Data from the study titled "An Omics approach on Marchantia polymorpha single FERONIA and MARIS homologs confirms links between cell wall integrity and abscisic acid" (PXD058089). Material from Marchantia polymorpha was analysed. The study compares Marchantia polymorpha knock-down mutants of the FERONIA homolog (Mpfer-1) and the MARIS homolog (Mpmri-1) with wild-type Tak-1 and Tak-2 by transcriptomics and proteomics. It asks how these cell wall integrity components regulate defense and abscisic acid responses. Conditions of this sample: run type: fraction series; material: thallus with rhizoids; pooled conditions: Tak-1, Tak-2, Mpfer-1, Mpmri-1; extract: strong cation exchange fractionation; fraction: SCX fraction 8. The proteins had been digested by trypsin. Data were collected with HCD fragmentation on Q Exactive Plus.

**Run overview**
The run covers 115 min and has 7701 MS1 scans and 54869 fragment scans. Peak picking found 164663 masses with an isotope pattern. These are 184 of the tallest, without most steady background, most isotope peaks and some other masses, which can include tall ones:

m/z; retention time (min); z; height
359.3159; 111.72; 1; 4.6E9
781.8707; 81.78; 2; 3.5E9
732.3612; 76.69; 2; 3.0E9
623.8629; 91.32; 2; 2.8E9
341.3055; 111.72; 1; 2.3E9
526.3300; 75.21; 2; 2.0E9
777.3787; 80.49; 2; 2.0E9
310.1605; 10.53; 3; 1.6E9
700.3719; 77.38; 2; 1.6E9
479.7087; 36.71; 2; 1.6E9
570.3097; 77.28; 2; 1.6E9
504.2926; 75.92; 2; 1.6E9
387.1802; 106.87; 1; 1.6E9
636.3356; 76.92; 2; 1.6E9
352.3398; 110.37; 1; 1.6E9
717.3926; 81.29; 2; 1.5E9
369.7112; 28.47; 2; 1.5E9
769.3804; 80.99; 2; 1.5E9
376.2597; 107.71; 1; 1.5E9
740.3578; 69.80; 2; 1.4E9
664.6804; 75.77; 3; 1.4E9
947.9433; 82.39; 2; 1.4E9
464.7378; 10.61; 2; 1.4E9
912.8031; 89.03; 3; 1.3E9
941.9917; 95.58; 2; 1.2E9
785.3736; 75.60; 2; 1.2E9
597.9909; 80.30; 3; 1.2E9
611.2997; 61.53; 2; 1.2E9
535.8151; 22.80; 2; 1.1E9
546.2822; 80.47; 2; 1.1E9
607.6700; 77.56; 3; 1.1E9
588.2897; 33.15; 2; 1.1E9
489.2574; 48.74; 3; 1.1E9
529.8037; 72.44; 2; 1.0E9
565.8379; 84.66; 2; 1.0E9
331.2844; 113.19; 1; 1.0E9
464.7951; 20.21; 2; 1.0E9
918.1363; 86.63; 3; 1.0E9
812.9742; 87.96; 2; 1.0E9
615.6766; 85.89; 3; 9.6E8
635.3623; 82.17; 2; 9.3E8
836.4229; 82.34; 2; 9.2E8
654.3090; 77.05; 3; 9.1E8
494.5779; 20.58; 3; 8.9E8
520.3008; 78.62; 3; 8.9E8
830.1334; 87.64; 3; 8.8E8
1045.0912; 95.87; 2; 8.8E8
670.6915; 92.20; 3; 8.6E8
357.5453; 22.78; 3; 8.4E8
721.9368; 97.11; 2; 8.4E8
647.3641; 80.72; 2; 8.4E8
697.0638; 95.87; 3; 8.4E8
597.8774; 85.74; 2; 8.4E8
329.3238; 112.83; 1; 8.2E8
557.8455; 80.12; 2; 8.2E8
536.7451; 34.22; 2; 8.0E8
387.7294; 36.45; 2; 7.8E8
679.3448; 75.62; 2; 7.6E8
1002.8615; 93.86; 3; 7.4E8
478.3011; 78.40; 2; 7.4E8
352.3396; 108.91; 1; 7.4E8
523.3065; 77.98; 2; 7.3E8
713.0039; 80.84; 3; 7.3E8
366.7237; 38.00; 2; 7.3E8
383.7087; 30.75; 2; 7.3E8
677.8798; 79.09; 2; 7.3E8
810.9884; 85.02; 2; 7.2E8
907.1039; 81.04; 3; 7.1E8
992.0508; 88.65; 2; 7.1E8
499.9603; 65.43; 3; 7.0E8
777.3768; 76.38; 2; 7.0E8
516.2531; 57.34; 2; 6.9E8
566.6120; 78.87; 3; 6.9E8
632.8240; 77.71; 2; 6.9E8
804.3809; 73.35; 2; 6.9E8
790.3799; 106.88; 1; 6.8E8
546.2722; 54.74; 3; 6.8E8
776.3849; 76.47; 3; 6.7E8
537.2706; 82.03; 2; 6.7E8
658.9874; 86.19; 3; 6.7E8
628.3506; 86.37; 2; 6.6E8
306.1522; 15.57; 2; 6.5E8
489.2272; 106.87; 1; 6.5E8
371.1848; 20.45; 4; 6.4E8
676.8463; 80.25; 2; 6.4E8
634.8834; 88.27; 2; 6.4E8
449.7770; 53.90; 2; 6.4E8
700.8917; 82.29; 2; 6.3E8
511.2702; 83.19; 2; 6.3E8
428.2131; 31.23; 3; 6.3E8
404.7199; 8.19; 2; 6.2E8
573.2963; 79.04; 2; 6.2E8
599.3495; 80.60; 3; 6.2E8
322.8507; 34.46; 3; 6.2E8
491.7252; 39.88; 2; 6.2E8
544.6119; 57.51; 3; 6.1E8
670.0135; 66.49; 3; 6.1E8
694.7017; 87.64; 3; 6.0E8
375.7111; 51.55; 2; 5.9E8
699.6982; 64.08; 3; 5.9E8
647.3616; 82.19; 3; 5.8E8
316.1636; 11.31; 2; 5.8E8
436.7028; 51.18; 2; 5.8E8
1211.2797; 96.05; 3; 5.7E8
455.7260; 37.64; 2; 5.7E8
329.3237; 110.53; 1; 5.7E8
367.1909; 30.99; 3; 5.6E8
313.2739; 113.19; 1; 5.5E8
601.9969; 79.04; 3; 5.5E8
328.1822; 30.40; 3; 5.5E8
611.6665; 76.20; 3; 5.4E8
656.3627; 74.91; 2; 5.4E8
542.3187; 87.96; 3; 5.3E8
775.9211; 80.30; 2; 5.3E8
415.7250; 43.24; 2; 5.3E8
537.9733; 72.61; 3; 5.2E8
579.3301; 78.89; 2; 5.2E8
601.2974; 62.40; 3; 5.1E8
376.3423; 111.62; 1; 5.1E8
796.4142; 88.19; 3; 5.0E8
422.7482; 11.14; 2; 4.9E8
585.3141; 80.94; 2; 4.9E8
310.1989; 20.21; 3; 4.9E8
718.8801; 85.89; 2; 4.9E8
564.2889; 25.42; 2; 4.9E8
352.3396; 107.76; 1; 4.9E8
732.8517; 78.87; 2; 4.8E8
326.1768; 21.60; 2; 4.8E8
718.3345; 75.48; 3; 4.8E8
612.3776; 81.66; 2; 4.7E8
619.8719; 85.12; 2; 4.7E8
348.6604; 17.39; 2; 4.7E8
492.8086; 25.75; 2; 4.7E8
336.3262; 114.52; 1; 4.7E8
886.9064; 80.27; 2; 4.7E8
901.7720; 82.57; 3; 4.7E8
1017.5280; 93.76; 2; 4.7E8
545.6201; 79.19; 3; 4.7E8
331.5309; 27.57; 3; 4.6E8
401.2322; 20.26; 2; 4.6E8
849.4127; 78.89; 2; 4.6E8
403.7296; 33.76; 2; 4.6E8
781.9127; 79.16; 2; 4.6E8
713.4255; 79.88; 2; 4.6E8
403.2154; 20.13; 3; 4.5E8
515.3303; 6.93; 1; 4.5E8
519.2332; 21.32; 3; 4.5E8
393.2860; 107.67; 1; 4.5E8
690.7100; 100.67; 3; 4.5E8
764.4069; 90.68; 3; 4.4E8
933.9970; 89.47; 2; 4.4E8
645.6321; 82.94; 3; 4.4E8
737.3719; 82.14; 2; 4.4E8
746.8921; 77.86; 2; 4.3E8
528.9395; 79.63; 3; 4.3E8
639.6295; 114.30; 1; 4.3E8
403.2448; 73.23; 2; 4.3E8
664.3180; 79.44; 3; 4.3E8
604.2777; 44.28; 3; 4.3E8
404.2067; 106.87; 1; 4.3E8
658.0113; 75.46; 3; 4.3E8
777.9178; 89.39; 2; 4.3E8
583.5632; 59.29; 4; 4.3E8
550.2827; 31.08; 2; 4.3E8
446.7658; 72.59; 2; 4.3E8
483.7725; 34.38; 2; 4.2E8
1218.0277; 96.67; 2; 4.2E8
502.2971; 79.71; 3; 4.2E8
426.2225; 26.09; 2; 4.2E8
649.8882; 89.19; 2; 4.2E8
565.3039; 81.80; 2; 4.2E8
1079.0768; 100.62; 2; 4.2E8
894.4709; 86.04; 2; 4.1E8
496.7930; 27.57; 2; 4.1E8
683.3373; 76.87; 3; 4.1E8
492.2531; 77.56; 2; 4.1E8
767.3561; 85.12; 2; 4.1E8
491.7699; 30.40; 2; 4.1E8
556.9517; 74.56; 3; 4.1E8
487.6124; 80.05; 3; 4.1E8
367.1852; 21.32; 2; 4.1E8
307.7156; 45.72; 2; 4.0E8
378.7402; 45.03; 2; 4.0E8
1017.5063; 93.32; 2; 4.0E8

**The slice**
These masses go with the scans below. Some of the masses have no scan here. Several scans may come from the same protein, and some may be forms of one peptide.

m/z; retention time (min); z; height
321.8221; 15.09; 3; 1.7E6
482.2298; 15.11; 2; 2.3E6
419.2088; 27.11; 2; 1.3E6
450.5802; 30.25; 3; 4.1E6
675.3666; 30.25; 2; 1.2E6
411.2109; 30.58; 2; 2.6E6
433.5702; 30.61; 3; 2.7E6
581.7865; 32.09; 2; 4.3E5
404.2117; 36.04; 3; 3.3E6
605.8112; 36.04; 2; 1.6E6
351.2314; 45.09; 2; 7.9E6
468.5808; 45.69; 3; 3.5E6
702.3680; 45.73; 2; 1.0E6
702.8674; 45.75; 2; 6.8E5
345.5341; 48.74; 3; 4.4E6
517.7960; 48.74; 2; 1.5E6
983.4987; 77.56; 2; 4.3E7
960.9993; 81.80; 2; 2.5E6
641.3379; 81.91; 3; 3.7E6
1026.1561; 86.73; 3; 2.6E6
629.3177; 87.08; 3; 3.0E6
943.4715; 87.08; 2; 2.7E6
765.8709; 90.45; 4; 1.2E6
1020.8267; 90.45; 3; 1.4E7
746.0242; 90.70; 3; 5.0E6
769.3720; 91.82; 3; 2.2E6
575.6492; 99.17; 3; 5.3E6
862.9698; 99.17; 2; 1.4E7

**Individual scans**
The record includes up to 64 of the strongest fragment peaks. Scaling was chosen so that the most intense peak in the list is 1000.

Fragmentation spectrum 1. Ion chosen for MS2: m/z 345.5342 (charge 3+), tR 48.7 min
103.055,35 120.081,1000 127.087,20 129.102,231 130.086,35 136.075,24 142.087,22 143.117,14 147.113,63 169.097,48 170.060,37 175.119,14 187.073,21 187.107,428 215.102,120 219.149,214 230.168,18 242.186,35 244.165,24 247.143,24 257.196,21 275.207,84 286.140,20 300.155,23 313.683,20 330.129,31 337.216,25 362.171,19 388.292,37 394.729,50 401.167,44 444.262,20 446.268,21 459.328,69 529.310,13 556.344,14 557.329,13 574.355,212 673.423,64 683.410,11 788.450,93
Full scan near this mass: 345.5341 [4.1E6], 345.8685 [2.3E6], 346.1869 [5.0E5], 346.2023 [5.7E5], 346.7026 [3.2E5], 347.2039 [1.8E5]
Shortlist:
1) FVDVDALKK - near certain, 99%
Source protein: Phosphate acetyltransferase (Mp_1g11710, A0AAF6AP36)
Annotation:
| m/z | ion |
|---|---|
| 120.081 | imm F |
| 129.102 | y1-H2O |
| 130.086 | y1-NH3 |
| 147.113 | y1 |
| 187.073 | int(DA) |
| 187.107 | int(VD-CO) |
| 215.102 | int(VD) |
| 219.149 | a2 |
| 230.168 | y4^2 |
| 242.186 | int(LK) |
| 247.143 | b2 |
| 257.196 | y2-H2O |
| 275.207 | y2 |
| 286.140 | int(VDA) |
| 300.155 | int(DAL) |
| 330.129 | int(DVD) |
| 337.216 | y6^2 |
| 362.171 | b3 |
| 388.292 | y3 |
| 394.729 | y7^2 |
| 401.167 | int(DVDA) |
| 444.262 | y8^2 |
| 459.328 | y4 |
| 556.344 | y5-H2O |
| 557.329 | y5-NH3 |
| 574.355 | y5 |
| 673.423 | y6 |
| 788.450 | y7 |

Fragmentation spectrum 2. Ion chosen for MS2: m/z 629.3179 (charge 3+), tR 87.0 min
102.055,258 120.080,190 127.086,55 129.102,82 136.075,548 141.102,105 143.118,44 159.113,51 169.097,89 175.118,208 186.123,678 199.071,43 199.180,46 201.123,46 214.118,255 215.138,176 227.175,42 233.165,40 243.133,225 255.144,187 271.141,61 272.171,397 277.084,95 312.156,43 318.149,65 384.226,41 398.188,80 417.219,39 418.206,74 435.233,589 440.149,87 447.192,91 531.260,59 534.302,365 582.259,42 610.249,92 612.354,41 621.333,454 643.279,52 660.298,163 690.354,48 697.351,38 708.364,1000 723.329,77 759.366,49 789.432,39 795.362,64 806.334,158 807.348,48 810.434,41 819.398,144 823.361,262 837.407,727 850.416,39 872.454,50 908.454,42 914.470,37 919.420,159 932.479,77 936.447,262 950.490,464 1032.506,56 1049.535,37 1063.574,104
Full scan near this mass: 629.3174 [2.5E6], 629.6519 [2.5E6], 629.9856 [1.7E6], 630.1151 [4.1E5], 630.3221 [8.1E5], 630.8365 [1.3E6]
Shortlist:
1) NVGLM[+15.9949]EYILESSVYPR - near certain, 99%
Source protein: Caffeoyl-CoA O-methyltransferase (AXG93_3114s1110, A0A176W836)
Annotation:
| m/z | ion |
|---|---|
| 102.055 | imm E |
| 136.075 | imm Y |
| 175.118 | y1 |
| 186.123 | a2 |
| 199.180 | int(IL-CO) |
| 214.118 | b2 |
| 215.138 | int(LE-CO) |
| 227.175 | int(IL) |
| 243.133 | int(LE) |
| 255.144 | y2-NH3 |
| 271.141 | b3 |
| 272.171 | y2 |
| 277.084 | int(M[+15.9949]E) |
| 318.149 | int(GLM[+15.9949]) |
| 384.226 | b4 |
| 418.206 | y3-NH3 |
| 435.233 | y3 |
| 440.149 | int(M[+15.9949]EY) |
| 447.192 | int(GLM[+15.9949]E) |
| 531.260 | b5 |
| 534.302 | y4 |
| 621.333 | y5 |
| 643.279 | b6-NH3 |
| 660.298 | b6 |
| 690.354 | y6-H2O |
| 708.364 | y6 |
| 759.366 | b7-CH4SO |
| 795.362 | a7 |
| 806.334 | b7-NH3 |
| 819.398 | y7-H2O |
| 823.361 | b7 |
| 837.407 | y7 |
| 872.454 | b8-CH4SO |
| 908.454 | a8 |
| 919.420 | b8-NH3 |
| 932.479 | y8-H2O |
| 936.447 | b8 |
| 950.490 | y8 |
| 1032.506 | b9-NH3 |
| 1049.535 | b9 |
| 1063.574 | y9 |

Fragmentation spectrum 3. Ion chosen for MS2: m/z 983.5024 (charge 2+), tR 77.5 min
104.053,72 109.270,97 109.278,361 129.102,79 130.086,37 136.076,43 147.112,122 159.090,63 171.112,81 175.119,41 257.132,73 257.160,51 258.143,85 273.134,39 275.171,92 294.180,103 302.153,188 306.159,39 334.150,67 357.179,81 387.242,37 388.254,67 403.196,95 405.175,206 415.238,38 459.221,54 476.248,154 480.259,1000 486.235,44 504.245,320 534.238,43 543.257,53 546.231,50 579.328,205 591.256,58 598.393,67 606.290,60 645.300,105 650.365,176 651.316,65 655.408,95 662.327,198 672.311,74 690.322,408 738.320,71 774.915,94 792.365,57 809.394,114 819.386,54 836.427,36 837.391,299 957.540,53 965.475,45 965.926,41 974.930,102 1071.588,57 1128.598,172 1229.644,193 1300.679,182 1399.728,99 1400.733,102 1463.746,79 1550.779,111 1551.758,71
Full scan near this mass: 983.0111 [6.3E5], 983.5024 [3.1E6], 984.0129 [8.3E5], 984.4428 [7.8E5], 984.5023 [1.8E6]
Shortlist:
1) VAMLSYATGNSNTGPLIQK isolated at M+1 - toss-up, 55%
Source protein: Phosphate acetyltransferase (Mp_1g11710, A0AAF6AP36), if the peptide is right
Annotation:
| m/z | ion |
|---|---|
| 104.053 | imm M |
| 129.102 | y1-H2O |
| 130.086 | y1-NH3 |
| 136.076 | imm Y |
| 147.112 | y1 |
| 171.112 | b2 |
| 257.160 | y2-H2O |
| 258.143 | y2-NH3 |
| 275.171 | y2 |
| 302.153 | b3 |
| 387.242 | a4 |
| 388.254 | y3 |
| 415.238 | b4 |
| 598.393 | y5 |
| 655.408 | y6 |
| 957.540 | y9 |
| 1128.598 | y11 |
| 1229.644 | y12 |
| 1300.679 | y13 |
| 1463.746 | y14 |
| 1550.779 | y15 |

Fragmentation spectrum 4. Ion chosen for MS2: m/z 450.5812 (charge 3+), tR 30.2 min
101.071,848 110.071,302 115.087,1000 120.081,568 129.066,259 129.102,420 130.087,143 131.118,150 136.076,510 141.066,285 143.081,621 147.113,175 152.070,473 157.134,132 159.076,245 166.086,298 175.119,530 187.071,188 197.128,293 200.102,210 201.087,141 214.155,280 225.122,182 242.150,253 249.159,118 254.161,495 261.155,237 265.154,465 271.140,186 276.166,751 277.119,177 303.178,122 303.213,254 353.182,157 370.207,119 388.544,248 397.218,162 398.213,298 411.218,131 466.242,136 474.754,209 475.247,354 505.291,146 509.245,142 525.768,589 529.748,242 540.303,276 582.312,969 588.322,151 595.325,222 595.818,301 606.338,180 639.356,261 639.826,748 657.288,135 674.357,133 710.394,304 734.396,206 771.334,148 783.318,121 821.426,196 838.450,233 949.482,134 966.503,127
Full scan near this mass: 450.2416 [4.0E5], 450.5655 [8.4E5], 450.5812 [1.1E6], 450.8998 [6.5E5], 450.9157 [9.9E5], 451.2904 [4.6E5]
Shortlist:
1) AAQIQQALQHNK - near certain, 99%
Source protein: Uncharacterized protein (AXG93_1409s1210, A0A176WJ12)
Annotation:
| m/z | ion |
|---|---|
| 101.071 | imm Q |
| 110.071 | imm H |
| 115.087 | a2 |
| 129.102 | y1-H2O |
| 130.087 | y1-NH3 |
| 143.081 | b2 |
| 147.113 | y1 |
| 261.155 | y2 |
| 271.140 | b3 |
| 370.207 | int(QIQ) |
| 398.213 | y3 |
| 411.218 | y7-NH3^2 |
| 475.247 | y8-NH3^2 |
| 509.245 | y4-NH3 |
| 540.303 | y9^2 |
| 595.818 | y10-NH3^2 |
| 639.356 | y5 |
| 710.394 | y6 |
| 821.426 | y7-NH3 |
| 838.450 | y7 |
| 949.482 | y8-NH3 |
| 966.503 | y8 |

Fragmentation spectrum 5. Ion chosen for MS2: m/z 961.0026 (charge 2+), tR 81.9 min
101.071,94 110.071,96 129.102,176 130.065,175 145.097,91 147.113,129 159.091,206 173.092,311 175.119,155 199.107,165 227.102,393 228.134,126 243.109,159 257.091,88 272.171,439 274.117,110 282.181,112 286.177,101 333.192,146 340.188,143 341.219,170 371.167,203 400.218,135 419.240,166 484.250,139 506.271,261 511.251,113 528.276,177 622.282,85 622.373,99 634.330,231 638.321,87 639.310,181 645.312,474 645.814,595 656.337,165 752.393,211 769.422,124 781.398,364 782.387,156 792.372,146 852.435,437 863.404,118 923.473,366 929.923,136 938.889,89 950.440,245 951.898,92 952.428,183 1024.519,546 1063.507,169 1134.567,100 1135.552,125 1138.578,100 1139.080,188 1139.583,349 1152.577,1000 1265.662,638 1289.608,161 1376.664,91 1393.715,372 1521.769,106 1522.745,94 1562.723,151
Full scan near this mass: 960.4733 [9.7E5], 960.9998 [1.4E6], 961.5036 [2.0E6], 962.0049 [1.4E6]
Shortlist:
1) TALNQQIQTAAFQSFPR - near certain, 99%
Source protein: Uncharacterized protein (Mp_4g13400, A0AAF6B9H9)
Annotation:
| m/z | ion |
|---|---|
| 101.071 | imm Q |
| 145.097 | a2 |
| 173.092 | b2 |
| 175.119 | y1 |
| 228.134 | int(LN) |
| 243.109 | int(NQ) |
| 272.171 | y2 |
| 286.177 | b3 |
| 371.167 | int(NQQ) |
| 400.218 | b4 |
| 419.240 | y3 |
| 484.250 | int(LNQQ) |
| 506.271 | y4 |
| 511.251 | b5-NH3 |
| 528.276 | b5 |
| 634.330 | y5 |
| 638.321 | b6-H2O |
| 639.310 | b6-NH3 |
| 656.337 | b6 |
| 752.393 | b7-NH3 |
| 769.422 | b7 |
| 781.398 | y6 |
| 852.435 | y7 |
| 923.473 | y8 |
| 1024.519 | y9 |
| 1134.567 | y10-H2O |
| 1135.552 | y10-NH3 |
| 1152.577 | y10 |
| 1265.662 | y11 |
| 1393.715 | y12 |
| 1521.769 | y13 |

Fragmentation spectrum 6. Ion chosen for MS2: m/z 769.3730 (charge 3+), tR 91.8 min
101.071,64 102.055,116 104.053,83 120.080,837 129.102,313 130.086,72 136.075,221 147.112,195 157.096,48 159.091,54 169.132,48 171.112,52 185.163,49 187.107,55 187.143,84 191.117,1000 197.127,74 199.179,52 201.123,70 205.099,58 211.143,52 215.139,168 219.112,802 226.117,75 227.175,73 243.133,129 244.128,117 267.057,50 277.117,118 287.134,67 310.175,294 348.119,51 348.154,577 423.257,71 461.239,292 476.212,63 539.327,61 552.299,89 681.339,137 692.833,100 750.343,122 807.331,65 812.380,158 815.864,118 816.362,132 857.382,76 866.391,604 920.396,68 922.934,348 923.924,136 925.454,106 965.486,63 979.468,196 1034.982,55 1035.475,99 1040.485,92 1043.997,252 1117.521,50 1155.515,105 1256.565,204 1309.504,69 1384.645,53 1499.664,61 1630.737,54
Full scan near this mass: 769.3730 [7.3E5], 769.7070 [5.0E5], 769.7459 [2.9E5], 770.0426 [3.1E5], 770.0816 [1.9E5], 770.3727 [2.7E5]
Shortlist:
1) AFELITMDKTDDLMEEIYK isolated at M+1 - near certain, 99%
Source protein: Phosphate acetyltransferase (Mp_1g11710, A0AAF6AP36)
Annotation:
| m/z | ion |
|---|---|
| 102.055 | imm E |
| 104.053 | imm M |
| 120.080 | imm F |
| 129.102 | y1-H2O |
| 130.086 | y1-NH3 |
| 136.075 | imm Y |
| 147.112 | y1 |
| 187.143 | int(IT-CO) |
| 191.117 | a2 |
| 197.127 | int(IT-H2O) |
| 199.179 | int(LI-CO) |
| 215.139 | int(IT) |
| 219.112 | b2 |
| 227.175 | int(LI) |
| 243.133 | int(EL) |
| 244.128 | int(DK) |
| 277.117 | int(FE) |
| 310.175 | y2 |
| 348.119 | int(TMD) |
| 348.154 | b3 |
| 423.257 | y3 |
| 461.239 | b4 |
| 476.212 | int(TMDK) |
| 552.299 | y4 |
| 681.339 | y5 |
| 692.833 | y11^2 |
| 750.343 | y12^2 |
| 812.380 | y6 |
| 815.864 | y13^2 |
| 816.362 | y13^2 M+1 |
| 857.382 | y14-H2O^2 |
| 866.391 | y14^2 |
| 922.934 | y15^2 |
| 925.454 | y7 |
| 979.468 | y16^2 |
| 1034.982 | y17-H2O^2 |
| 1035.475 | y17-NH3^2 |
| 1040.485 | y8 |
| 1043.997 | y17^2 |
| 1117.521 | y18^2 |
| 1155.515 | y9 |
| 1256.565 | y10 |
| 1384.645 | y11 |
| 1499.664 | y12 |
| 1630.737 | y13 |

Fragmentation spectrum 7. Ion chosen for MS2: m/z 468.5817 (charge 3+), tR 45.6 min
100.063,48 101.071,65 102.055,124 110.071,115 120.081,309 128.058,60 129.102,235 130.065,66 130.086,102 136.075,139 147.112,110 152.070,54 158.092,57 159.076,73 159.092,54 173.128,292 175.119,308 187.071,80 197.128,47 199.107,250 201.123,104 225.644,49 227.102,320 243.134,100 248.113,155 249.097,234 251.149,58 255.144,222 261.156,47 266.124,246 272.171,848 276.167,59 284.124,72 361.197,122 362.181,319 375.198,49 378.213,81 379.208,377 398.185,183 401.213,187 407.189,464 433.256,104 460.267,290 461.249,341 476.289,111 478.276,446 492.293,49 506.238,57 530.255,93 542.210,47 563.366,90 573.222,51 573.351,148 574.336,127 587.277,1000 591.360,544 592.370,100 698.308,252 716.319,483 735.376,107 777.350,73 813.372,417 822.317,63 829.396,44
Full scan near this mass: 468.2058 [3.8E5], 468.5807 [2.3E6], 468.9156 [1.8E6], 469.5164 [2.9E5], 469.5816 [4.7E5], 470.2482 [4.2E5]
Shortlist:
1) QHIVLPEGEEPR - near certain, 99%
Source protein: Phosphate acetyltransferase (Mp_1g11710, A0AAF6AP36)
Annotation:
| m/z | ion |
|---|---|
| 101.071 | a1 |
| 102.055 | imm E |
| 110.071 | imm H |
| 158.092 | y1-NH3 |
| 159.076 | int(EG-CO) |
| 175.119 | y1 |
| 187.071 | int(EG) |
| 199.107 | int(PE-CO) |
| 227.102 | int(PE) |
| 248.113 | b2-H2O |
| 249.097 | b2-NH3 |
| 251.149 | int(HI) |
| 255.144 | y2-NH3 |
| 266.124 | b2 |
| 272.171 | y2 |
| 284.124 | int(PEG) |
| 361.197 | b3-H2O |
| 362.181 | b3-NH3 |
| 379.208 | b3 |
| 398.185 | y7-H2O^2 |
| 401.213 | y3 |
| 407.189 | y7^2 |
| 460.267 | b4-H2O |
| 461.249 | b4-NH3 |
| 478.276 | b4 |
| 530.255 | y4 |
| 542.210 | int(PEGEE) |
| 563.366 | a5 |
| 573.351 | b5-H2O |
| 574.336 | b5-NH3 |
| 587.277 | y5 |
| 591.360 | b5 |
| 698.308 | y6-H2O |
| 716.319 | y6 |
| 813.372 | y7 |

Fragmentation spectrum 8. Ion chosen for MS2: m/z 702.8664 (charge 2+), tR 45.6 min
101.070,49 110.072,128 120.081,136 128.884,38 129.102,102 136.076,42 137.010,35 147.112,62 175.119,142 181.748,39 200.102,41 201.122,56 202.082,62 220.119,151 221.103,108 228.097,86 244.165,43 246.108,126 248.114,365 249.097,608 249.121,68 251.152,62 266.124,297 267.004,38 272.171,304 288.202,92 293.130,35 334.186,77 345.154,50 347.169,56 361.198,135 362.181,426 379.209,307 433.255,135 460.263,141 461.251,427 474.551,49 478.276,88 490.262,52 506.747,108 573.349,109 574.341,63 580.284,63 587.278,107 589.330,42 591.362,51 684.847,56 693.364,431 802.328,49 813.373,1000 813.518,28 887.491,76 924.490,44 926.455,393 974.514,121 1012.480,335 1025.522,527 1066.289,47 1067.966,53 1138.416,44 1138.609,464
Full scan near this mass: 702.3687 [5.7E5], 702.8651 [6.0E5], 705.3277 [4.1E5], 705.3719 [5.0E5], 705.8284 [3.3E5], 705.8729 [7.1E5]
Shortlist:
1) QHIVLPEGEEPR isolated at M+1 - near certain, 99%
Source protein: Phosphate acetyltransferase (Mp_1g11710, A0AAF6AP36)
Annotation:
| m/z | ion |
|---|---|
| 101.070 | a1 |
| 110.072 | imm H |
| 175.119 | y1 |
| 248.114 | b2-H2O |
| 249.097 | b2-NH3 |
| 251.152 | int(HI) |
| 266.124 | b2 |
| 272.171 | y2 |
| 361.198 | b3-H2O |
| 362.181 | b3-NH3 |
| 379.209 | b3 |
| 460.263 | b4-H2O |
| 461.251 | b4-NH3 |
| 478.276 | b4 |
| 573.349 | b5-H2O |
| 587.278 | y5 |
| 591.362 | b5 |
| 693.364 | p-H2O^2 |
| 813.373 | y7 |
| 926.455 | y8 |
| 1025.522 | y9 |
| 1138.609 | y10 |

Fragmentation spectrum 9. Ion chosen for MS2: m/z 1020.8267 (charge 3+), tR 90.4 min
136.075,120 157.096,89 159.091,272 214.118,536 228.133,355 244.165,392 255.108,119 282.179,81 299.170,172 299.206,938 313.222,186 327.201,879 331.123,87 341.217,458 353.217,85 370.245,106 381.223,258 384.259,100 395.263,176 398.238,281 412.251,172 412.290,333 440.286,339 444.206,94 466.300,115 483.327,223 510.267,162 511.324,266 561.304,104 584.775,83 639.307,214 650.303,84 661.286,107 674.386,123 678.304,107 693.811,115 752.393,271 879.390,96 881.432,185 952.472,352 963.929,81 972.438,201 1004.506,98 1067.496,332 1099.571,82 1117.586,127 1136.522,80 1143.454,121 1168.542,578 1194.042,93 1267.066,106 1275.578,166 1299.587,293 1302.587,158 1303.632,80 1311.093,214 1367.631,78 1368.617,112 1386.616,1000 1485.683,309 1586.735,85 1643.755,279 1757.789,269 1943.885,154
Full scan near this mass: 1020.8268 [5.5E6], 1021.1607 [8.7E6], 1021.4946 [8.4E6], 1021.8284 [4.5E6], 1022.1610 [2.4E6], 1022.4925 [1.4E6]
Shortlist:
1) VGGLIAYDNTLWNGTVSMTDAELEEHPK - near certain, 99%
Source protein: Caffeoyl-CoA O-methyltransferase (AXG93_3114s1110, A0A176W836)
Annotation:
| m/z | ion |
|---|---|
| 136.075 | imm Y |
| 157.096 | b2 |
| 159.091 | imm W |
| 214.118 | b3 |
| 228.133 | int(GGL) |
| 244.165 | y2 |
| 299.206 | a4 |
| 327.201 | b4 |
| 331.123 | int(DNT) |
| 341.217 | int(GGLI) |
| 381.223 | y3 |
| 412.290 | a5 |
| 440.286 | b5 |
| 444.206 | int(DNTL) |
| 483.327 | a6 |
| 510.267 | y4 |
| 511.324 | b6 |
| 584.775 | y10^2 |
| 639.307 | y5 |
| 650.303 | y11^2 |
| 674.386 | b7 |
| 693.811 | y12^2 |
| 752.393 | y6 |
| 881.432 | y7 |
| 952.472 | y8 |
| 963.929 | y17-NH3^2 |
| 972.438 | y17^2 |
| 1004.506 | b10 |
| 1067.496 | y9 |
| 1099.571 | b11-H2O |
| 1117.586 | b11 |
| 1136.522 | y20^2 |
| 1168.542 | y10 |
| 1194.042 | y21^2 |
| 1267.066 | y22-NH3^2 |
| 1275.578 | y22^2 |
| 1299.587 | y11 |
| 1302.587 | y23-NH3^2 |
| 1311.093 | y23^2 |
| 1367.631 | y24^2 |
| 1368.617 | y12-H2O |
| 1386.616 | y12 |
| 1485.683 | y13 |
| 1586.735 | y14 |
| 1643.755 | y15 |
| 1757.789 | y16 |
| 1943.885 | y17 |

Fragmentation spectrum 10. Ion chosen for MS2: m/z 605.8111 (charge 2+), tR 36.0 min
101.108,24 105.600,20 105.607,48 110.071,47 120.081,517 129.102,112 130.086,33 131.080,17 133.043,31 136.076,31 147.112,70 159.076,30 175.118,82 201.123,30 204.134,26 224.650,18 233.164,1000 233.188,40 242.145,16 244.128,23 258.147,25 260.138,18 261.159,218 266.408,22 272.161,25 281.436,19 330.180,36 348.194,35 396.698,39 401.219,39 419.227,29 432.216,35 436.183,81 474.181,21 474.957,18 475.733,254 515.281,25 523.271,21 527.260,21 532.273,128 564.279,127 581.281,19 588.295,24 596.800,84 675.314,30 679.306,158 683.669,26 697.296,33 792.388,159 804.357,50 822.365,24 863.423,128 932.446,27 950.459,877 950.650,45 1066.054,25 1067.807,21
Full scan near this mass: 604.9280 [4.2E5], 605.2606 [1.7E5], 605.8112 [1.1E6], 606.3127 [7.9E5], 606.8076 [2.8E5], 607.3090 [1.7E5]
Shortlist:
1) FISAIDKC[+57.0215]EK - near certain, 99%
Source protein: EF-hand domain-containing protein (AXG93_4295s1310, A0A176WDH7)
Annotation:
| m/z | ion |
|---|---|
| 101.108 | imm K |
| 120.081 | imm F |
| 129.102 | y1-H2O |
| 130.086 | y1-NH3 |
| 131.080 | int(SA-CO) |
| 133.043 | imm C(cam) |
| 147.112 | y1 |
| 159.076 | int(SA) |
| 201.123 | int(IS) |
| 233.164 | a2 |
| 244.128 | int(DK) |
| 258.147 | y2-H2O |
| 261.159 | b2 |
| 272.161 | int(ISA) |
| 330.180 | b3-H2O |
| 348.194 | b3 |
| 396.698 | y6^2 |
| 401.219 | b4-H2O |
| 419.227 | b4 |
| 432.216 | y7^2 |
| 436.183 | y3 |
| 475.733 | y8^2 |
| 523.271 | y9-H2O^2 |
| 532.273 | y9^2 |
| 564.279 | y4 |
| 596.800 | p-H2O^2 |
| 679.306 | y5 |
| 792.388 | y6 |
| 863.423 | y7 |
| 932.446 | y8-H2O |
| 950.459 | y8 |

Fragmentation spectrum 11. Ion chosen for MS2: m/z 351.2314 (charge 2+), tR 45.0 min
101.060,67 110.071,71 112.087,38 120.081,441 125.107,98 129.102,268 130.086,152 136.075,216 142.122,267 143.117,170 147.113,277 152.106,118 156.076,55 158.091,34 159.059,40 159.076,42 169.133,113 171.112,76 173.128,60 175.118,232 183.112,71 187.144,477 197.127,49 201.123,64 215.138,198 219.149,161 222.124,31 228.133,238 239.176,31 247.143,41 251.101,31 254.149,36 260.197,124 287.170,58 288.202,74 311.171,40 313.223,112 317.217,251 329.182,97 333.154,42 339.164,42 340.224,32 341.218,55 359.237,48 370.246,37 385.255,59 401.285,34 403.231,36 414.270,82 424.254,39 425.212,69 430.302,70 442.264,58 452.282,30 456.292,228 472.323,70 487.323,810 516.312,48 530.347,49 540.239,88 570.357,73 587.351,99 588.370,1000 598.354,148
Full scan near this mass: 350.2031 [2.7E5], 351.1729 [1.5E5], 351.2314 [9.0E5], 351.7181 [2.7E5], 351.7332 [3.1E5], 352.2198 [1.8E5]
Shortlist:
1) LTGLGLK - very likely, 95%
Source protein: EF-hand domain-containing protein (AXG93_4295s1310, A0A176WDH7)
Annotation:
| m/z | ion |
|---|---|
| 129.102 | y1-H2O |
| 130.086 | y1-NH3 |
| 143.117 | int(GL-CO) |
| 147.113 | y1 |
| 159.076 | int(TG) |
| 171.112 | int(GL) |
| 187.144 | a2 |
| 197.127 | b2-H2O |
| 215.138 | b2 |
| 228.133 | int(GLG) |
| 254.149 | b3-H2O |
| 260.197 | y2 |
| 317.217 | y3 |
| 329.182 | int(TGLG) |
| 341.218 | int(GLGL) |
| 414.270 | a5 |
| 424.254 | b5-H2O |
| 430.302 | y4 |
| 442.264 | b5 |
| 487.323 | y5 |
| 570.357 | y6-H2O |
| 588.370 | y6 |

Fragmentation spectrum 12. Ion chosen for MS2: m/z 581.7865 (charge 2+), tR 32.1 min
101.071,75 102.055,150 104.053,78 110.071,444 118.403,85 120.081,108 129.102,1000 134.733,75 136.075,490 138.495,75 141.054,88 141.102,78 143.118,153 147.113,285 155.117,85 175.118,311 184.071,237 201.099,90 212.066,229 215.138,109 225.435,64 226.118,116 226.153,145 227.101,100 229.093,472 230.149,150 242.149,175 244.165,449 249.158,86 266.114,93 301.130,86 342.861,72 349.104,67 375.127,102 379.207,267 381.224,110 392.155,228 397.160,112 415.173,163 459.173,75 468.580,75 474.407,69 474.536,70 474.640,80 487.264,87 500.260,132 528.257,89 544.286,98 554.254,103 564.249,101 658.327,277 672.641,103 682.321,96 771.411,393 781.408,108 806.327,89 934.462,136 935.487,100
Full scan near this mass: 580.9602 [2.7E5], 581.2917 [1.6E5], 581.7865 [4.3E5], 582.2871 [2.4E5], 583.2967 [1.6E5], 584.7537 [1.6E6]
Shortlist:
1) NNYINYHPK - near certain, 99%
Source protein: Caffeoyl-CoA O-methyltransferase (AXG93_3114s1110, A0A176W836)
Annotation:
| m/z | ion |
|---|---|
| 110.071 | imm H |
| 129.102 | y1-H2O |
| 136.075 | imm Y |
| 147.113 | y1 |
| 201.099 | a2 |
| 212.066 | b2-NH3 |
| 226.153 | y2-H2O |
| 229.093 | b2 |
| 244.165 | y2 |
| 375.127 | b3-NH3 |
| 381.224 | y3 |
| 392.155 | b3 |
| 415.173 | int(NYH) |
| 528.257 | int(INYH) |
| 544.286 | y4 |
| 658.327 | y5 |
| 771.411 | y6 |

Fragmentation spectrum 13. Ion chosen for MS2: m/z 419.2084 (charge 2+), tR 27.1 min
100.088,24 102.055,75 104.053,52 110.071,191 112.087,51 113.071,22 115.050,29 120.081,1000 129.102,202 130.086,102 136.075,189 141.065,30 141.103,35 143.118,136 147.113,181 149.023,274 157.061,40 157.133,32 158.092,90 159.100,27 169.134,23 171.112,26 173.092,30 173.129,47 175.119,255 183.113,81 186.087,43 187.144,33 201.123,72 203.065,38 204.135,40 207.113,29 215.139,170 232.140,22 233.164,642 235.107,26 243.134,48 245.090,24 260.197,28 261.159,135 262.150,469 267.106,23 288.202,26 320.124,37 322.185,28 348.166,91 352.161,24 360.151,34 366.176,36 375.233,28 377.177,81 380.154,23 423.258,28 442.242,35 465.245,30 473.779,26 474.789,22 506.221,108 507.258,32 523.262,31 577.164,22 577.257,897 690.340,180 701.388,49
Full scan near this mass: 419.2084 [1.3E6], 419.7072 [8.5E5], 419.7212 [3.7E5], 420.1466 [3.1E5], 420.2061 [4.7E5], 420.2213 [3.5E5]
Shortlist:
1) FLAEDSR - near certain, 99%
Source protein: Caffeoyl-CoA O-methyltransferase (AXG93_3114s1110, A0A176W836)
Annotation:
| m/z | ion |
|---|---|
| 102.055 | imm E |
| 112.087 | imm R-NH3 |
| 120.081 | imm F |
| 158.092 | y1-NH3 |
| 175.119 | y1 |
| 203.065 | int(DS) |
| 233.164 | a2 |
| 261.159 | b2 |
| 262.150 | y2 |
| 360.151 | y3-NH3 |
| 377.177 | y3 |
| 506.221 | y4 |
| 577.257 | y5 |
| 690.340 | y6 |

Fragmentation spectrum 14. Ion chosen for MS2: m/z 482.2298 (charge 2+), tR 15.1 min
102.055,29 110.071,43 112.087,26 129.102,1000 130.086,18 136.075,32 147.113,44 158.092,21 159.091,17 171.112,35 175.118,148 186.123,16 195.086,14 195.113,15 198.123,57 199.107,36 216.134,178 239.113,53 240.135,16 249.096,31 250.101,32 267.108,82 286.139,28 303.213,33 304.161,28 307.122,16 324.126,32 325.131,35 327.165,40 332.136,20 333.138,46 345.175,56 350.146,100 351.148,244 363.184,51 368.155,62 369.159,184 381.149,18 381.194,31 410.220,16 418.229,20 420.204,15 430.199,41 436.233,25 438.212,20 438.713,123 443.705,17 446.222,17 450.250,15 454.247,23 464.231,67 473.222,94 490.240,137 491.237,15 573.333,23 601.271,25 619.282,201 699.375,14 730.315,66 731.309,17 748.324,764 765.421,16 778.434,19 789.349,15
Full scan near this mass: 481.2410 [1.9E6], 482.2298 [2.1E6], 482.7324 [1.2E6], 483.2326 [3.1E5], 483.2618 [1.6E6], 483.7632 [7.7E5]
Shortlist:
1) SKEEWER - near certain, 99%
Source protein: Phosphate acetyltransferase (Mp_1g11710, A0AAF6AP36)
Annotation:
| m/z | ion |
|---|---|
| 102.055 | imm E |
| 112.087 | imm R-NH3 |
| 158.092 | y1-NH3 |
| 159.091 | imm W |
| 175.118 | y1 |
| 198.123 | b2-H2O |
| 199.107 | b2-NH3 |
| 216.134 | b2 |
| 304.161 | y2 |
| 327.165 | b3-H2O |
| 345.175 | b3 |
| 430.199 | y6-NH3^2 |
| 438.713 | y6^2 |
| 473.222 | p-H2O^2 |
| 490.240 | y3 |
| 601.271 | y4-H2O |
| 619.282 | y4 |
| 730.315 | y5-H2O |
| 748.324 | y5 |

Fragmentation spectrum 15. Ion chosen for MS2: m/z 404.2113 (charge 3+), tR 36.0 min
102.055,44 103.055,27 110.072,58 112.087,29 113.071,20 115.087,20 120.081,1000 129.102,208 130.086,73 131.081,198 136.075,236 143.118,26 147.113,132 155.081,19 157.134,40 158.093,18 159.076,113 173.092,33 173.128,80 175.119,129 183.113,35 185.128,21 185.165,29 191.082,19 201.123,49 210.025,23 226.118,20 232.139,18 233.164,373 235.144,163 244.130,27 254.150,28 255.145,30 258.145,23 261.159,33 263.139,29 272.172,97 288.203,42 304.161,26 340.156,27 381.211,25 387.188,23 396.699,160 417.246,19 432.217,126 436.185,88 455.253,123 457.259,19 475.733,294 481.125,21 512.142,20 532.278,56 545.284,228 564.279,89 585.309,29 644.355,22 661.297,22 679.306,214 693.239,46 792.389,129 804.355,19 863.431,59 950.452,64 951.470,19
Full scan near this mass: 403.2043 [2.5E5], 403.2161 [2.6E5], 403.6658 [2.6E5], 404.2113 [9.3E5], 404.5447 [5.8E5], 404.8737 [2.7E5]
Same neutral mass as scan 10, at another charge and at about the same time. Shared peaks include that scan's y5, y6, y6^2, y7, y7^2, y8, y8^2 and y9^2.
Shortlist:
1) FISAIDKC[+57.0215]EK - near certain, 99%
Source protein: EF-hand domain-containing protein (AXG93_4295s1310, A0A176WDH7)
Annotation:
| m/z | ion |
|---|---|
| 102.055 | imm E |
| 120.081 | imm F |
| 129.102 | y1-H2O |
| 130.086 | y1-NH3 |
| 131.081 | int(SA-CO) |
| 147.113 | y1 |
| 157.134 | int(AI-CO) |
| 159.076 | int(SA) |
| 173.128 | int(IS-CO) |
| 183.113 | int(IS-H2O) |
| 185.128 | int(AI) |
| 201.123 | int(IS) |
| 233.164 | a2 |
| 244.130 | int(DK) |
| 258.145 | y2-H2O |
| 261.159 | b2 |
| 340.156 | y5^2 |
| 387.188 | int(SAID) |
| 396.699 | y6^2 |
| 432.217 | y7^2 |
| 436.185 | y3 |
| 475.733 | y8^2 |
| 532.278 | y9^2 |
| 564.279 | y4 |
| 661.297 | y5-H2O |
| 679.306 | y5 |
| 792.389 | y6 |
| 863.431 | y7 |
| 950.452 | y8 |

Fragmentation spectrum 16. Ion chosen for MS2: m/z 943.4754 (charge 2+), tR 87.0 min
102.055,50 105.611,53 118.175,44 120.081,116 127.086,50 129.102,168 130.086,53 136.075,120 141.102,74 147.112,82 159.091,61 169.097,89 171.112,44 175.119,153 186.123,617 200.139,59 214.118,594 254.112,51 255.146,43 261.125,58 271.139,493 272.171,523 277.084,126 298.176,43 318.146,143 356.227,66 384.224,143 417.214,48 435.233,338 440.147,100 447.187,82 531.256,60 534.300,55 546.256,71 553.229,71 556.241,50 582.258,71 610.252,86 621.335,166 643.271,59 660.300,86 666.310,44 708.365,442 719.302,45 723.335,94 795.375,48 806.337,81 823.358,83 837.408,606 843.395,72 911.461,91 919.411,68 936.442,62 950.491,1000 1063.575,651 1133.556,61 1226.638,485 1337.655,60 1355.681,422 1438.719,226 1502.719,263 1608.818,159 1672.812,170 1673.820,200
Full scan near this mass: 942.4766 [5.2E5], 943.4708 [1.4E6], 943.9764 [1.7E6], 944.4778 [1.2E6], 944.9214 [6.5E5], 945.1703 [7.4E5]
The same neutral mass as scan 2, in a different charge state and at about the same time. Shared peaks include that scan's y2, y3, y4, y5, y6, y7, y8 and y9.
Shortlist:
1) NVGLM[+15.9949]EYILESSVYPR - near certain, 99%
Source protein: Caffeoyl-CoA O-methyltransferase (AXG93_3114s1110, A0A176W836)
Annotation:
| m/z | ion |
|---|---|
| 102.055 | imm E |
| 136.075 | imm Y |
| 171.112 | int(GL) |
| 175.119 | y1 |
| 186.123 | a2 |
| 214.118 | b2 |
| 254.112 | b3-NH3 |
| 255.146 | y2-NH3 |
| 261.125 | int(LM[+15.9949]) |
| 271.139 | b3 |
| 272.171 | y2 |
| 277.084 | int(M[+15.9949]E) |
| 318.146 | int(GLM[+15.9949]) |
| 356.227 | a4 |
| 384.224 | b4 |
| 417.214 | int(VGLM[+15.9949]) |
| 435.233 | y3 |
| 440.147 | int(M[+15.9949]EY) |
| 447.187 | int(GLM[+15.9949]E) |
| 531.256 | b5 |
| 534.300 | y4 |
| 553.229 | int(LM[+15.9949]EY) |
| 621.335 | y5 |
| 643.271 | b6-NH3 |
| 660.300 | b6 |
| 708.365 | y6 |
| 806.337 | b7-NH3 |
| 823.358 | b7 |
| 837.408 | y7 |
| 936.442 | b8 |
| 950.491 | y8 |
| 1063.575 | y9 |
| 1226.638 | y10 |
| 1355.681 | y11 |
| 1438.719 | y12-CH4SO |
| 1502.719 | y12 |
| 1608.818 | y14-CH4SO |
| 1672.812 | y14 |
| 1673.820 | y14 M+1 |

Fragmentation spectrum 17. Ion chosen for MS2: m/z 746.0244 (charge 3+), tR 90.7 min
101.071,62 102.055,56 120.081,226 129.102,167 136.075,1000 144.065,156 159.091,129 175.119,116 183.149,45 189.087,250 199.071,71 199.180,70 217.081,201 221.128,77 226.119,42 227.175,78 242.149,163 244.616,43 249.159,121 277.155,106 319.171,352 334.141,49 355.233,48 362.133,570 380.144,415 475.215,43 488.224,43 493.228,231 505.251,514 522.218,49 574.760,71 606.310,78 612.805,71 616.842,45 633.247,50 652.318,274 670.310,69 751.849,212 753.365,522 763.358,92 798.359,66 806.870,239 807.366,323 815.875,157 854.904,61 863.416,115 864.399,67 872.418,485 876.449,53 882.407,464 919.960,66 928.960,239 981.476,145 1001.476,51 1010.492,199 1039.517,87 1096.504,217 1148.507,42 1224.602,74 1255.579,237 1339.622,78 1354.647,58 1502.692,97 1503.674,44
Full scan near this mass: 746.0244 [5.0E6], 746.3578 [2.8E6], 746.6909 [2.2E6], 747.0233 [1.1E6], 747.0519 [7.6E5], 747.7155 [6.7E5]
Shortlist:
1) DTYLLQYDKDVETFWGSR - near certain, 99%
Source protein: Tocopherol cyclase (AXG93_1276s1130, A0A176WFK2)
Annotation:
| m/z | ion |
|---|---|
| 101.071 | imm Q |
| 102.055 | imm E |
| 120.081 | imm F |
| 136.075 | imm Y |
| 159.091 | imm W |
| 175.119 | y1 |
| 189.087 | a2 |
| 199.071 | b2-H2O |
| 199.180 | int(LL-CO) |
| 217.081 | b2 |
| 227.175 | int(LL) |
| 242.149 | int(LQ) |
| 244.616 | y4-NH3^2 |
| 249.159 | int(YL-CO) |
| 277.155 | int(YL) |
| 319.171 | y3 |
| 355.233 | int(LLQ) |
| 362.133 | b3-H2O |
| 380.144 | b3 |
| 475.215 | b4-H2O |
| 488.224 | y4-NH3 |
| 493.228 | b4 |
| 505.251 | y4 |
| 522.218 | int(YDKD) |
| 606.310 | b5 |
| 612.805 | y10^2 |
| 652.318 | y5 |
| 670.310 | y11^2 |
| 751.849 | y12^2 |
| 753.365 | y6 |
| 806.870 | y13-H2O^2 |
| 807.366 | y13-NH3^2 |
| 815.875 | y13^2 |
| 863.416 | y14-H2O^2 |
| 864.399 | y7-H2O |
| 872.418 | y14^2 |
| 882.407 | y7 |
| 919.960 | y15-H2O^2 |
| 928.960 | y15^2 |
| 981.476 | y8 |
| 1010.492 | y16^2 |
| 1096.504 | y9 |
| 1224.602 | y10 |
| 1255.579 | b10 |
| 1339.622 | y11 |
| 1354.647 | b11 |
| 1502.692 | y12 |

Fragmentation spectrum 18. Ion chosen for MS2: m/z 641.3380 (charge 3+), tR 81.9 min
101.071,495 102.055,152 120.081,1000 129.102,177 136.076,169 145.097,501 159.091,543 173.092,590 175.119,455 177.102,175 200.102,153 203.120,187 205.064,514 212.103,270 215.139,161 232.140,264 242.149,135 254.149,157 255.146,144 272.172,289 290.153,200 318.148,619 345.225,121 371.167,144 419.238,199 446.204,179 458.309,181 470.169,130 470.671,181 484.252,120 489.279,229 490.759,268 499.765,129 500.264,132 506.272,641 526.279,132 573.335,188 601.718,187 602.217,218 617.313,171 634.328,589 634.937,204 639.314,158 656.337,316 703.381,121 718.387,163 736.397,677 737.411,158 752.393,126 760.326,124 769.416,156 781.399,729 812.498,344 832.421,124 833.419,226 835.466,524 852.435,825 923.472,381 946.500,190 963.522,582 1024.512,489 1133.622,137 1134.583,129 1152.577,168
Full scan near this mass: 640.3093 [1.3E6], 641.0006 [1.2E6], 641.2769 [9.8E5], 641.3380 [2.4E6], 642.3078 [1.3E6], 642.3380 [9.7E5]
Shortlist:
1) TALNQQIQTAAFQSFPR isolated at M+1 - near certain, 99%
Source protein: Uncharacterized protein (Mp_4g13400, A0AAF6B9H9)
Annotation:
| m/z | ion |
|---|---|
| 101.071 | imm Q |
| 120.081 | imm F |
| 145.097 | a2 |
| 173.092 | b2 |
| 175.119 | y1 |
| 242.149 | int(QI) |
| 255.146 | y2-NH3 |
| 272.172 | y2 |
| 371.167 | int(NQQ) |
| 419.238 | y3 |
| 484.252 | int(LNQQ) |
| 506.272 | y4 |
| 634.328 | y5 |
| 639.314 | b6-NH3 |
| 656.337 | b6 |
| 752.393 | b7-NH3 |
| 769.416 | b7 |
| 781.399 | y6 |
| 852.435 | y7 |
| 923.472 | y8 |
| 1024.512 | y9 |
| 1152.577 | y10 |

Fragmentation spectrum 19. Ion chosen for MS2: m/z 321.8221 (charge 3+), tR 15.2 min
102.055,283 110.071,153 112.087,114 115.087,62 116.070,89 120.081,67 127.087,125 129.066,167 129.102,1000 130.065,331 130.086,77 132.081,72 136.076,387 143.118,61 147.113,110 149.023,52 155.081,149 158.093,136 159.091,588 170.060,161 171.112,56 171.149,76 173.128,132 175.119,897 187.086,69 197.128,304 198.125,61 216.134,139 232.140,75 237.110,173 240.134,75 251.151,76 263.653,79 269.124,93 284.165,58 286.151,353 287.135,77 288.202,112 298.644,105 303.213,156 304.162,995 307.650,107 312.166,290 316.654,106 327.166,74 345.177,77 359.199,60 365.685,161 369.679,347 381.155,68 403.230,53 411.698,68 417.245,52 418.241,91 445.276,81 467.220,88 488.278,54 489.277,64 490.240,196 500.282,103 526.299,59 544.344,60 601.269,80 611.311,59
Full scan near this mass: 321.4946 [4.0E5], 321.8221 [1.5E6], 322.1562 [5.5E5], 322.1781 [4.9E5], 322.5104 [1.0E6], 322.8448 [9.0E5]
The same neutral mass as scan 14, at another charge and at about the same time. Shared peaks include that scan's b2, b3, y1, y2 and y3.
Shortlist:
1) SKEEWER - near certain, 98%
Source protein: Phosphate acetyltransferase (Mp_1g11710, A0AAF6AP36)
Annotation:
| m/z | ion |
|---|---|
| 102.055 | imm E |
| 112.087 | imm R-NH3 |
| 158.093 | y1-NH3 |
| 159.091 | imm W |
| 175.119 | y1 |
| 198.125 | b2-H2O |
| 216.134 | b2 |
| 237.110 | y3-NH3^2 |
| 286.151 | y2-H2O |
| 287.135 | y2-NH3 |
| 304.162 | y2 |
| 327.166 | b3-H2O |
| 345.177 | b3 |
| 490.240 | y3 |
| 601.269 | y4-H2O |

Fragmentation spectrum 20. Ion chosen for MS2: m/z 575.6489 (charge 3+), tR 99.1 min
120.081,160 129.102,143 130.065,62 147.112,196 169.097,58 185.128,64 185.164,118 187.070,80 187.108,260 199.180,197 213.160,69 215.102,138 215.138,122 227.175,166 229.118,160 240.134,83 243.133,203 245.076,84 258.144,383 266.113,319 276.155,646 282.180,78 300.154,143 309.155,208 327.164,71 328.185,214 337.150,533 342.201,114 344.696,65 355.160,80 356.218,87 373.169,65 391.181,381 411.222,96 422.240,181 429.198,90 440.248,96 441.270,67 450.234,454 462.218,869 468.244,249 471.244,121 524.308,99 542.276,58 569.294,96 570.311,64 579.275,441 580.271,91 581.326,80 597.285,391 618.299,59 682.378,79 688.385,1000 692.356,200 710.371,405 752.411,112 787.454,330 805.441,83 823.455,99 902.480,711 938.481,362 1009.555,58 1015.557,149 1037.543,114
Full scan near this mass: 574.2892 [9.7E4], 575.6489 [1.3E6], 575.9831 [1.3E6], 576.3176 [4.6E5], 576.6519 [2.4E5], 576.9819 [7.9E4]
Shortlist:
1) EGPALELLDVILADEK - near certain, 99%
Source protein: Caffeoyl-CoA O-methyltransferase (AXG93_3114s1110, A0A176W836)
Annotation:
| m/z | ion |
|---|---|
| 129.102 | y1-H2O |
| 147.112 | y1 |
| 169.097 | int(PA) |
| 185.128 | int(AL) |
| 185.164 | int(VI-CO) |
| 187.070 | b2 |
| 187.108 | int(DV-CO) |
| 199.180 | int(LL-CO) |
| 213.160 | int(VI) |
| 215.102 | int(DV) |
| 215.138 | int(LE-CO) |
| 227.175 | int(LL) |
| 229.118 | int(LD) |
| 243.133 | int(LE) |
| 245.076 | int(DE) |
| 258.144 | y2-H2O |
| 266.113 | b3-H2O |
| 276.155 | y2 |
| 282.180 | int(PAL) |
| 300.154 | int(LAD) |
| 327.164 | a4 |
| 328.185 | int(LDV) |
| 337.150 | b4-H2O |
| 342.201 | int(LLD) |
| 344.696 | y6^2 |
| 355.160 | b4 |
| 356.218 | int(LEL) |
| 373.169 | y3-H2O |
| 391.181 | y3 |
| 411.222 | int(PALE) |
| 429.198 | int(LADE) |
| 440.248 | a5 |
| 441.270 | int(LLDV) |
| 450.234 | b5-H2O |
| 462.218 | y4 |
| 468.244 | b5 |
| 471.244 | int(ELLD) |
| 524.308 | int(PALEL) |
| 569.294 | a6 |
| 579.275 | b6-H2O |
| 597.285 | b6 |
| 682.378 | a7 |
| 688.385 | y6 |
| 692.356 | b7-H2O |
| 710.371 | b7 |
| 787.454 | y7 |
| 805.441 | b8-H2O |
| 823.455 | b8 |
| 902.480 | y8 |
| 938.481 | b9 |
| 1009.555 | a10 |
| 1015.557 | y9 |
| 1037.543 | b10 |

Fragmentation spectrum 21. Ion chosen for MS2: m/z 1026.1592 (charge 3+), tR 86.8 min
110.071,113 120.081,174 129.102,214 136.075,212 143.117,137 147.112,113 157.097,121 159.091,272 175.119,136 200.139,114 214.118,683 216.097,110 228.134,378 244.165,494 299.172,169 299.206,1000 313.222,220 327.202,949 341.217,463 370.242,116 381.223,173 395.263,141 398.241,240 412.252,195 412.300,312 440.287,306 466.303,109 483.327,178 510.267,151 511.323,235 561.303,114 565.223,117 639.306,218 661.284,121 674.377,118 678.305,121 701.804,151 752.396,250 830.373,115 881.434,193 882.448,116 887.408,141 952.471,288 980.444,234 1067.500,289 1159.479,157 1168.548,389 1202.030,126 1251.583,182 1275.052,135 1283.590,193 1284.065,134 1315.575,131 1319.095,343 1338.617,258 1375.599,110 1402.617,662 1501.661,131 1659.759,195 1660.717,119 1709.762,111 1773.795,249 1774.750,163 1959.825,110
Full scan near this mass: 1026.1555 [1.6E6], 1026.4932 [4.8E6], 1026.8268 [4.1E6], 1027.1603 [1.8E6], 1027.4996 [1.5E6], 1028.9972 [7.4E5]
Relative to scan 9, the neutral mass is about 16.00 Da heavier. The peaks in common include that scan's y3, y4, y5, y6, y7, y8, y9 and y10. Shifted by that mass, divided by the ion's charge: that scan's y11 to 1315.575, y12 to 1402.617, y12^2 to 701.804, y13 to 1501.661, y15 to 1659.759.
Shortlist:
1) VGGLIAYDNTLWNGTVSM[+15.9949]TDAELEEHPK - near certain, 99%
Source protein: Caffeoyl-CoA O-methyltransferase (AXG93_3114s1110, A0A176W836)
Annotation:
| m/z | ion |
|---|---|
| 110.071 | imm H |
| 129.102 | a2 |
| 136.075 | imm Y |
| 147.112 | y1 |
| 157.097 | b2 |
| 159.091 | imm W |
| 214.118 | b3 |
| 216.097 | int(NT) |
| 228.134 | int(GGL) |
| 244.165 | y2 |
| 299.206 | a4 |
| 327.202 | b4 |
| 341.217 | int(GGLI) |
| 381.223 | y3 |
| 440.287 | b5 |
| 483.327 | a6 |
| 510.267 | y4 |
| 511.323 | b6 |
| 639.306 | y5 |
| 674.377 | b7 |
| 701.804 | y12^2 |
| 752.396 | y6 |
| 830.373 | y15^2 |
| 881.434 | y7 |
| 887.408 | y16^2 |
| 952.471 | y8 |
| 980.444 | y17^2 |
| 1067.500 | y9 |
| 1168.548 | y10 |
| 1202.030 | y21^2 |
| 1251.583 | y11-CH4SO |
| 1275.052 | y22-NH3^2 |
| 1283.590 | y22^2 |
| 1315.575 | y11 |
| 1319.095 | y23^2 |
| 1338.617 | y12-CH4SO |
| 1402.617 | y12 |
| 1501.661 | y13 |
| 1659.759 | y15 |
| 1773.795 | y16 |

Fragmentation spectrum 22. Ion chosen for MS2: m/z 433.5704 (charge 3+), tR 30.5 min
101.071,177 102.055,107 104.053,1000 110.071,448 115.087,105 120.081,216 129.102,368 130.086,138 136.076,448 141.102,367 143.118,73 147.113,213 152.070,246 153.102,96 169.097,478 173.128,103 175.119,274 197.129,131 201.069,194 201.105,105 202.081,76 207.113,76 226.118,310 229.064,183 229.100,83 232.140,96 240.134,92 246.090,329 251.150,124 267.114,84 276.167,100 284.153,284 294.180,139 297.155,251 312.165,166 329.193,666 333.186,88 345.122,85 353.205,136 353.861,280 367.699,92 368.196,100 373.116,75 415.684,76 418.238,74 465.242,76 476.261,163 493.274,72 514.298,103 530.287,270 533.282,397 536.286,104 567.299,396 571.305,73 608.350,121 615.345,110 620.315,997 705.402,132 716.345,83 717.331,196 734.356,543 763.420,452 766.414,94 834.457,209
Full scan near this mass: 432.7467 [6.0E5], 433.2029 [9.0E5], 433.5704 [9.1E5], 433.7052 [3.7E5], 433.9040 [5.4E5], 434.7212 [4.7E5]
Shortlist:
1) APAPQAPVPHASR - near certain, 99%
Source protein: BZIP domain-containing protein (AXG93_93s1090, A0A176WS74)
Annotation:
| m/z | ion |
|---|---|
| 101.071 | imm Q |
| 110.071 | imm H |
| 141.102 | a2 |
| 169.097 | b2 |
| 175.119 | y1 |
| 240.134 | b3 |
| 284.153 | y5^2 |
| 294.180 | int(PVP) |
| 297.155 | int(APQ) |
| 333.186 | y3 |
| 353.861 | y10^3 |
| 465.242 | b5 |
| 493.274 | int(PQAPV) |
| 530.287 | y10^2 |
| 536.286 | b6 |
| 567.299 | y5 |
| 763.420 | y7 |
| 834.457 | y8 |

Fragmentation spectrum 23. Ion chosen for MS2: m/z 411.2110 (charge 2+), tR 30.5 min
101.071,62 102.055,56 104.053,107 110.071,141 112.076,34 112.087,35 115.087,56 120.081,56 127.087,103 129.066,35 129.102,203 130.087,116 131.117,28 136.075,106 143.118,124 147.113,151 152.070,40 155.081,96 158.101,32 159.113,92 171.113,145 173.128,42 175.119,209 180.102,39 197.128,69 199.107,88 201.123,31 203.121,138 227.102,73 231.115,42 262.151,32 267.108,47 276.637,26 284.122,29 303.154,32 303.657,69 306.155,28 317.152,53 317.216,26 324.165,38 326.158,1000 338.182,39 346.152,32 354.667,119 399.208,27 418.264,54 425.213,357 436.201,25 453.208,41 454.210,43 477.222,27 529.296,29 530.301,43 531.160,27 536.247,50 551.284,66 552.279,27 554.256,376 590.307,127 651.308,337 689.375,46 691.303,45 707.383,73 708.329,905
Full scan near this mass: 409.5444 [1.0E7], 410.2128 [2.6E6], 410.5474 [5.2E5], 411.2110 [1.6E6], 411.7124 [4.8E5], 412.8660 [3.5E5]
Shortlist:
1) IGPESYR - near certain, 99%
Source protein: Phosphate acetyltransferase (Mp_1g11710, A0AAF6AP36)
Annotation:
| m/z | ion |
|---|---|
| 102.055 | imm E |
| 112.087 | imm R-NH3 |
| 127.087 | int(GP-CO) |
| 136.075 | imm Y |
| 143.118 | a2 |
| 155.081 | int(GP) |
| 171.113 | b2 |
| 175.119 | y1 |
| 199.107 | int(PE-CO) |
| 227.102 | int(PE) |
| 284.122 | int(GPE) |
| 317.152 | y5-H2O^2 |
| 326.158 | y5^2 |
| 338.182 | y2 |
| 346.152 | y6-NH3^2 |
| 354.667 | y6^2 |
| 425.213 | y3 |
| 536.247 | y4-H2O |
| 554.256 | y4 |
| 651.308 | y5 |
| 691.303 | y6-NH3 |
| 708.329 | y6 |

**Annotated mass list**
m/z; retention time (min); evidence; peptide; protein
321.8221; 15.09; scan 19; SKEEWER; Phosphate acetyltransferase (A0AAF6AP36)
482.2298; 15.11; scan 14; SKEEWER; Phosphate acetyltransferase (A0AAF6AP36)
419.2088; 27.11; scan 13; FLAEDSR; Caffeoyl-CoA O-methyltransferase (A0A176W836)
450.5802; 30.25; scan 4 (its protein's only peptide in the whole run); AAQIQQALQHNK; Uncharacterized protein (A0A176WJ12) (rests on one peptide)
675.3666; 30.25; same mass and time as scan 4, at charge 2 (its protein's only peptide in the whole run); AAQIQQALQHNK; Uncharacterized protein (A0A176WJ12) (rests on one peptide)
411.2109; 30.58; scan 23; IGPESYR; Phosphate acetyltransferase (A0AAF6AP36)
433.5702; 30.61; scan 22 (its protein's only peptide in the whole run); APAPQAPVPHASR; BZIP domain-containing protein (A0A176WS74) (rests on one peptide)
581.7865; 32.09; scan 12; NNYINYHPK; Caffeoyl-CoA O-methyltransferase (A0A176W836)
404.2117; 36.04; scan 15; FISAIDKC[+57.0215]EK; EF-hand domain-containing protein (A0A176WDH7)
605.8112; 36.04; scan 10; FISAIDKC[+57.0215]EK; EF-hand domain-containing protein (A0A176WDH7)
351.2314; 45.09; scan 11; LTGLGLK; EF-hand domain-containing protein (A0A176WDH7)
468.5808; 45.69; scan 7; QHIVLPEGEEPR; Phosphate acetyltransferase (A0AAF6AP36)
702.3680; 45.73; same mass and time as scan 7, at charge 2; QHIVLPEGEEPR; Phosphate acetyltransferase (A0AAF6AP36)
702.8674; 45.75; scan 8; QHIVLPEGEEPR isolated at M+1; Phosphate acetyltransferase (A0AAF6AP36)
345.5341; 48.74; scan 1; FVDVDALKK; Phosphate acetyltransferase (A0AAF6AP36)
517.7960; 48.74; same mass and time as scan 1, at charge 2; FVDVDALKK; Phosphate acetyltransferase (A0AAF6AP36)
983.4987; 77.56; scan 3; VAMLSYATGNSNTGPLIQK isolated at M+1 (uncertain); Phosphate acetyltransferase (A0AAF6AP36), if the peptide is right
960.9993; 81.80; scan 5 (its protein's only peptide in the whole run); TALNQQIQTAAFQSFPR; Uncharacterized protein (A0AAF6B9H9) (rests on one peptide)
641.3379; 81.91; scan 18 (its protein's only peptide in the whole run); TALNQQIQTAAFQSFPR isolated at M+1; Uncharacterized protein (A0AAF6B9H9) (rests on one peptide)
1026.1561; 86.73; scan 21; VGGLIAYDNTLWNGTVSM[+15.9949]TDAELEEHPK; Caffeoyl-CoA O-methyltransferase (A0A176W836)
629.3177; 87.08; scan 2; NVGLM[+15.9949]EYILESSVYPR; Caffeoyl-CoA O-methyltransferase (A0A176W836)
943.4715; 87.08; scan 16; NVGLM[+15.9949]EYILESSVYPR; Caffeoyl-CoA O-methyltransferase (A0A176W836)
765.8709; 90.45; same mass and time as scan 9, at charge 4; VGGLIAYDNTLWNGTVSMTDAELEEHPK; Caffeoyl-CoA O-methyltransferase (A0A176W836)
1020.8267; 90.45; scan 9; VGGLIAYDNTLWNGTVSMTDAELEEHPK; Caffeoyl-CoA O-methyltransferase (A0A176W836)
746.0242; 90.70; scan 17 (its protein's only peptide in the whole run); DTYLLQYDKDVETFWGSR; Tocopherol cyclase (A0A176WFK2) (rests on one peptide)
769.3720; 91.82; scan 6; AFELITMDKTDDLMEEIYK isolated at M+1; Phosphate acetyltransferase (A0AAF6AP36)
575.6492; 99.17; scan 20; EGPALELLDVILADEK; Caffeoyl-CoA O-methyltransferase (A0A176W836)
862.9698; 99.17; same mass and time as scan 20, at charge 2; EGPALELLDVILADEK; Caffeoyl-CoA O-methyltransferase (A0A176W836)

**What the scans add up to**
- Scans 1, 6, 7, 8, 14, 19 and 23: 5 peptides of Phosphate acetyltransferase (Mp_1g11710, A0AAF6AP36). These scans cover residues 108-126, 184-190, 222-230, 385-391 and 439-450 of its 765 residues. Scan 3 may belong here too.
- Scans 2, 9, 12, 13, 16, 20 and 21: 5 peptides of Caffeoyl-CoA O-methyltransferase (AXG93_3114s1110, A0A176W836). These scans cover residues 68-83, 179-194, 209-217, 224-251 and 266-272 of its 291 residues.
- Scans 10, 11 and 15: 2 peptides of EF-hand domain-containing protein (AXG93_4295s1310, A0A176WDH7). These scans cover residues 134-140 and 258-267 of its 835 residues.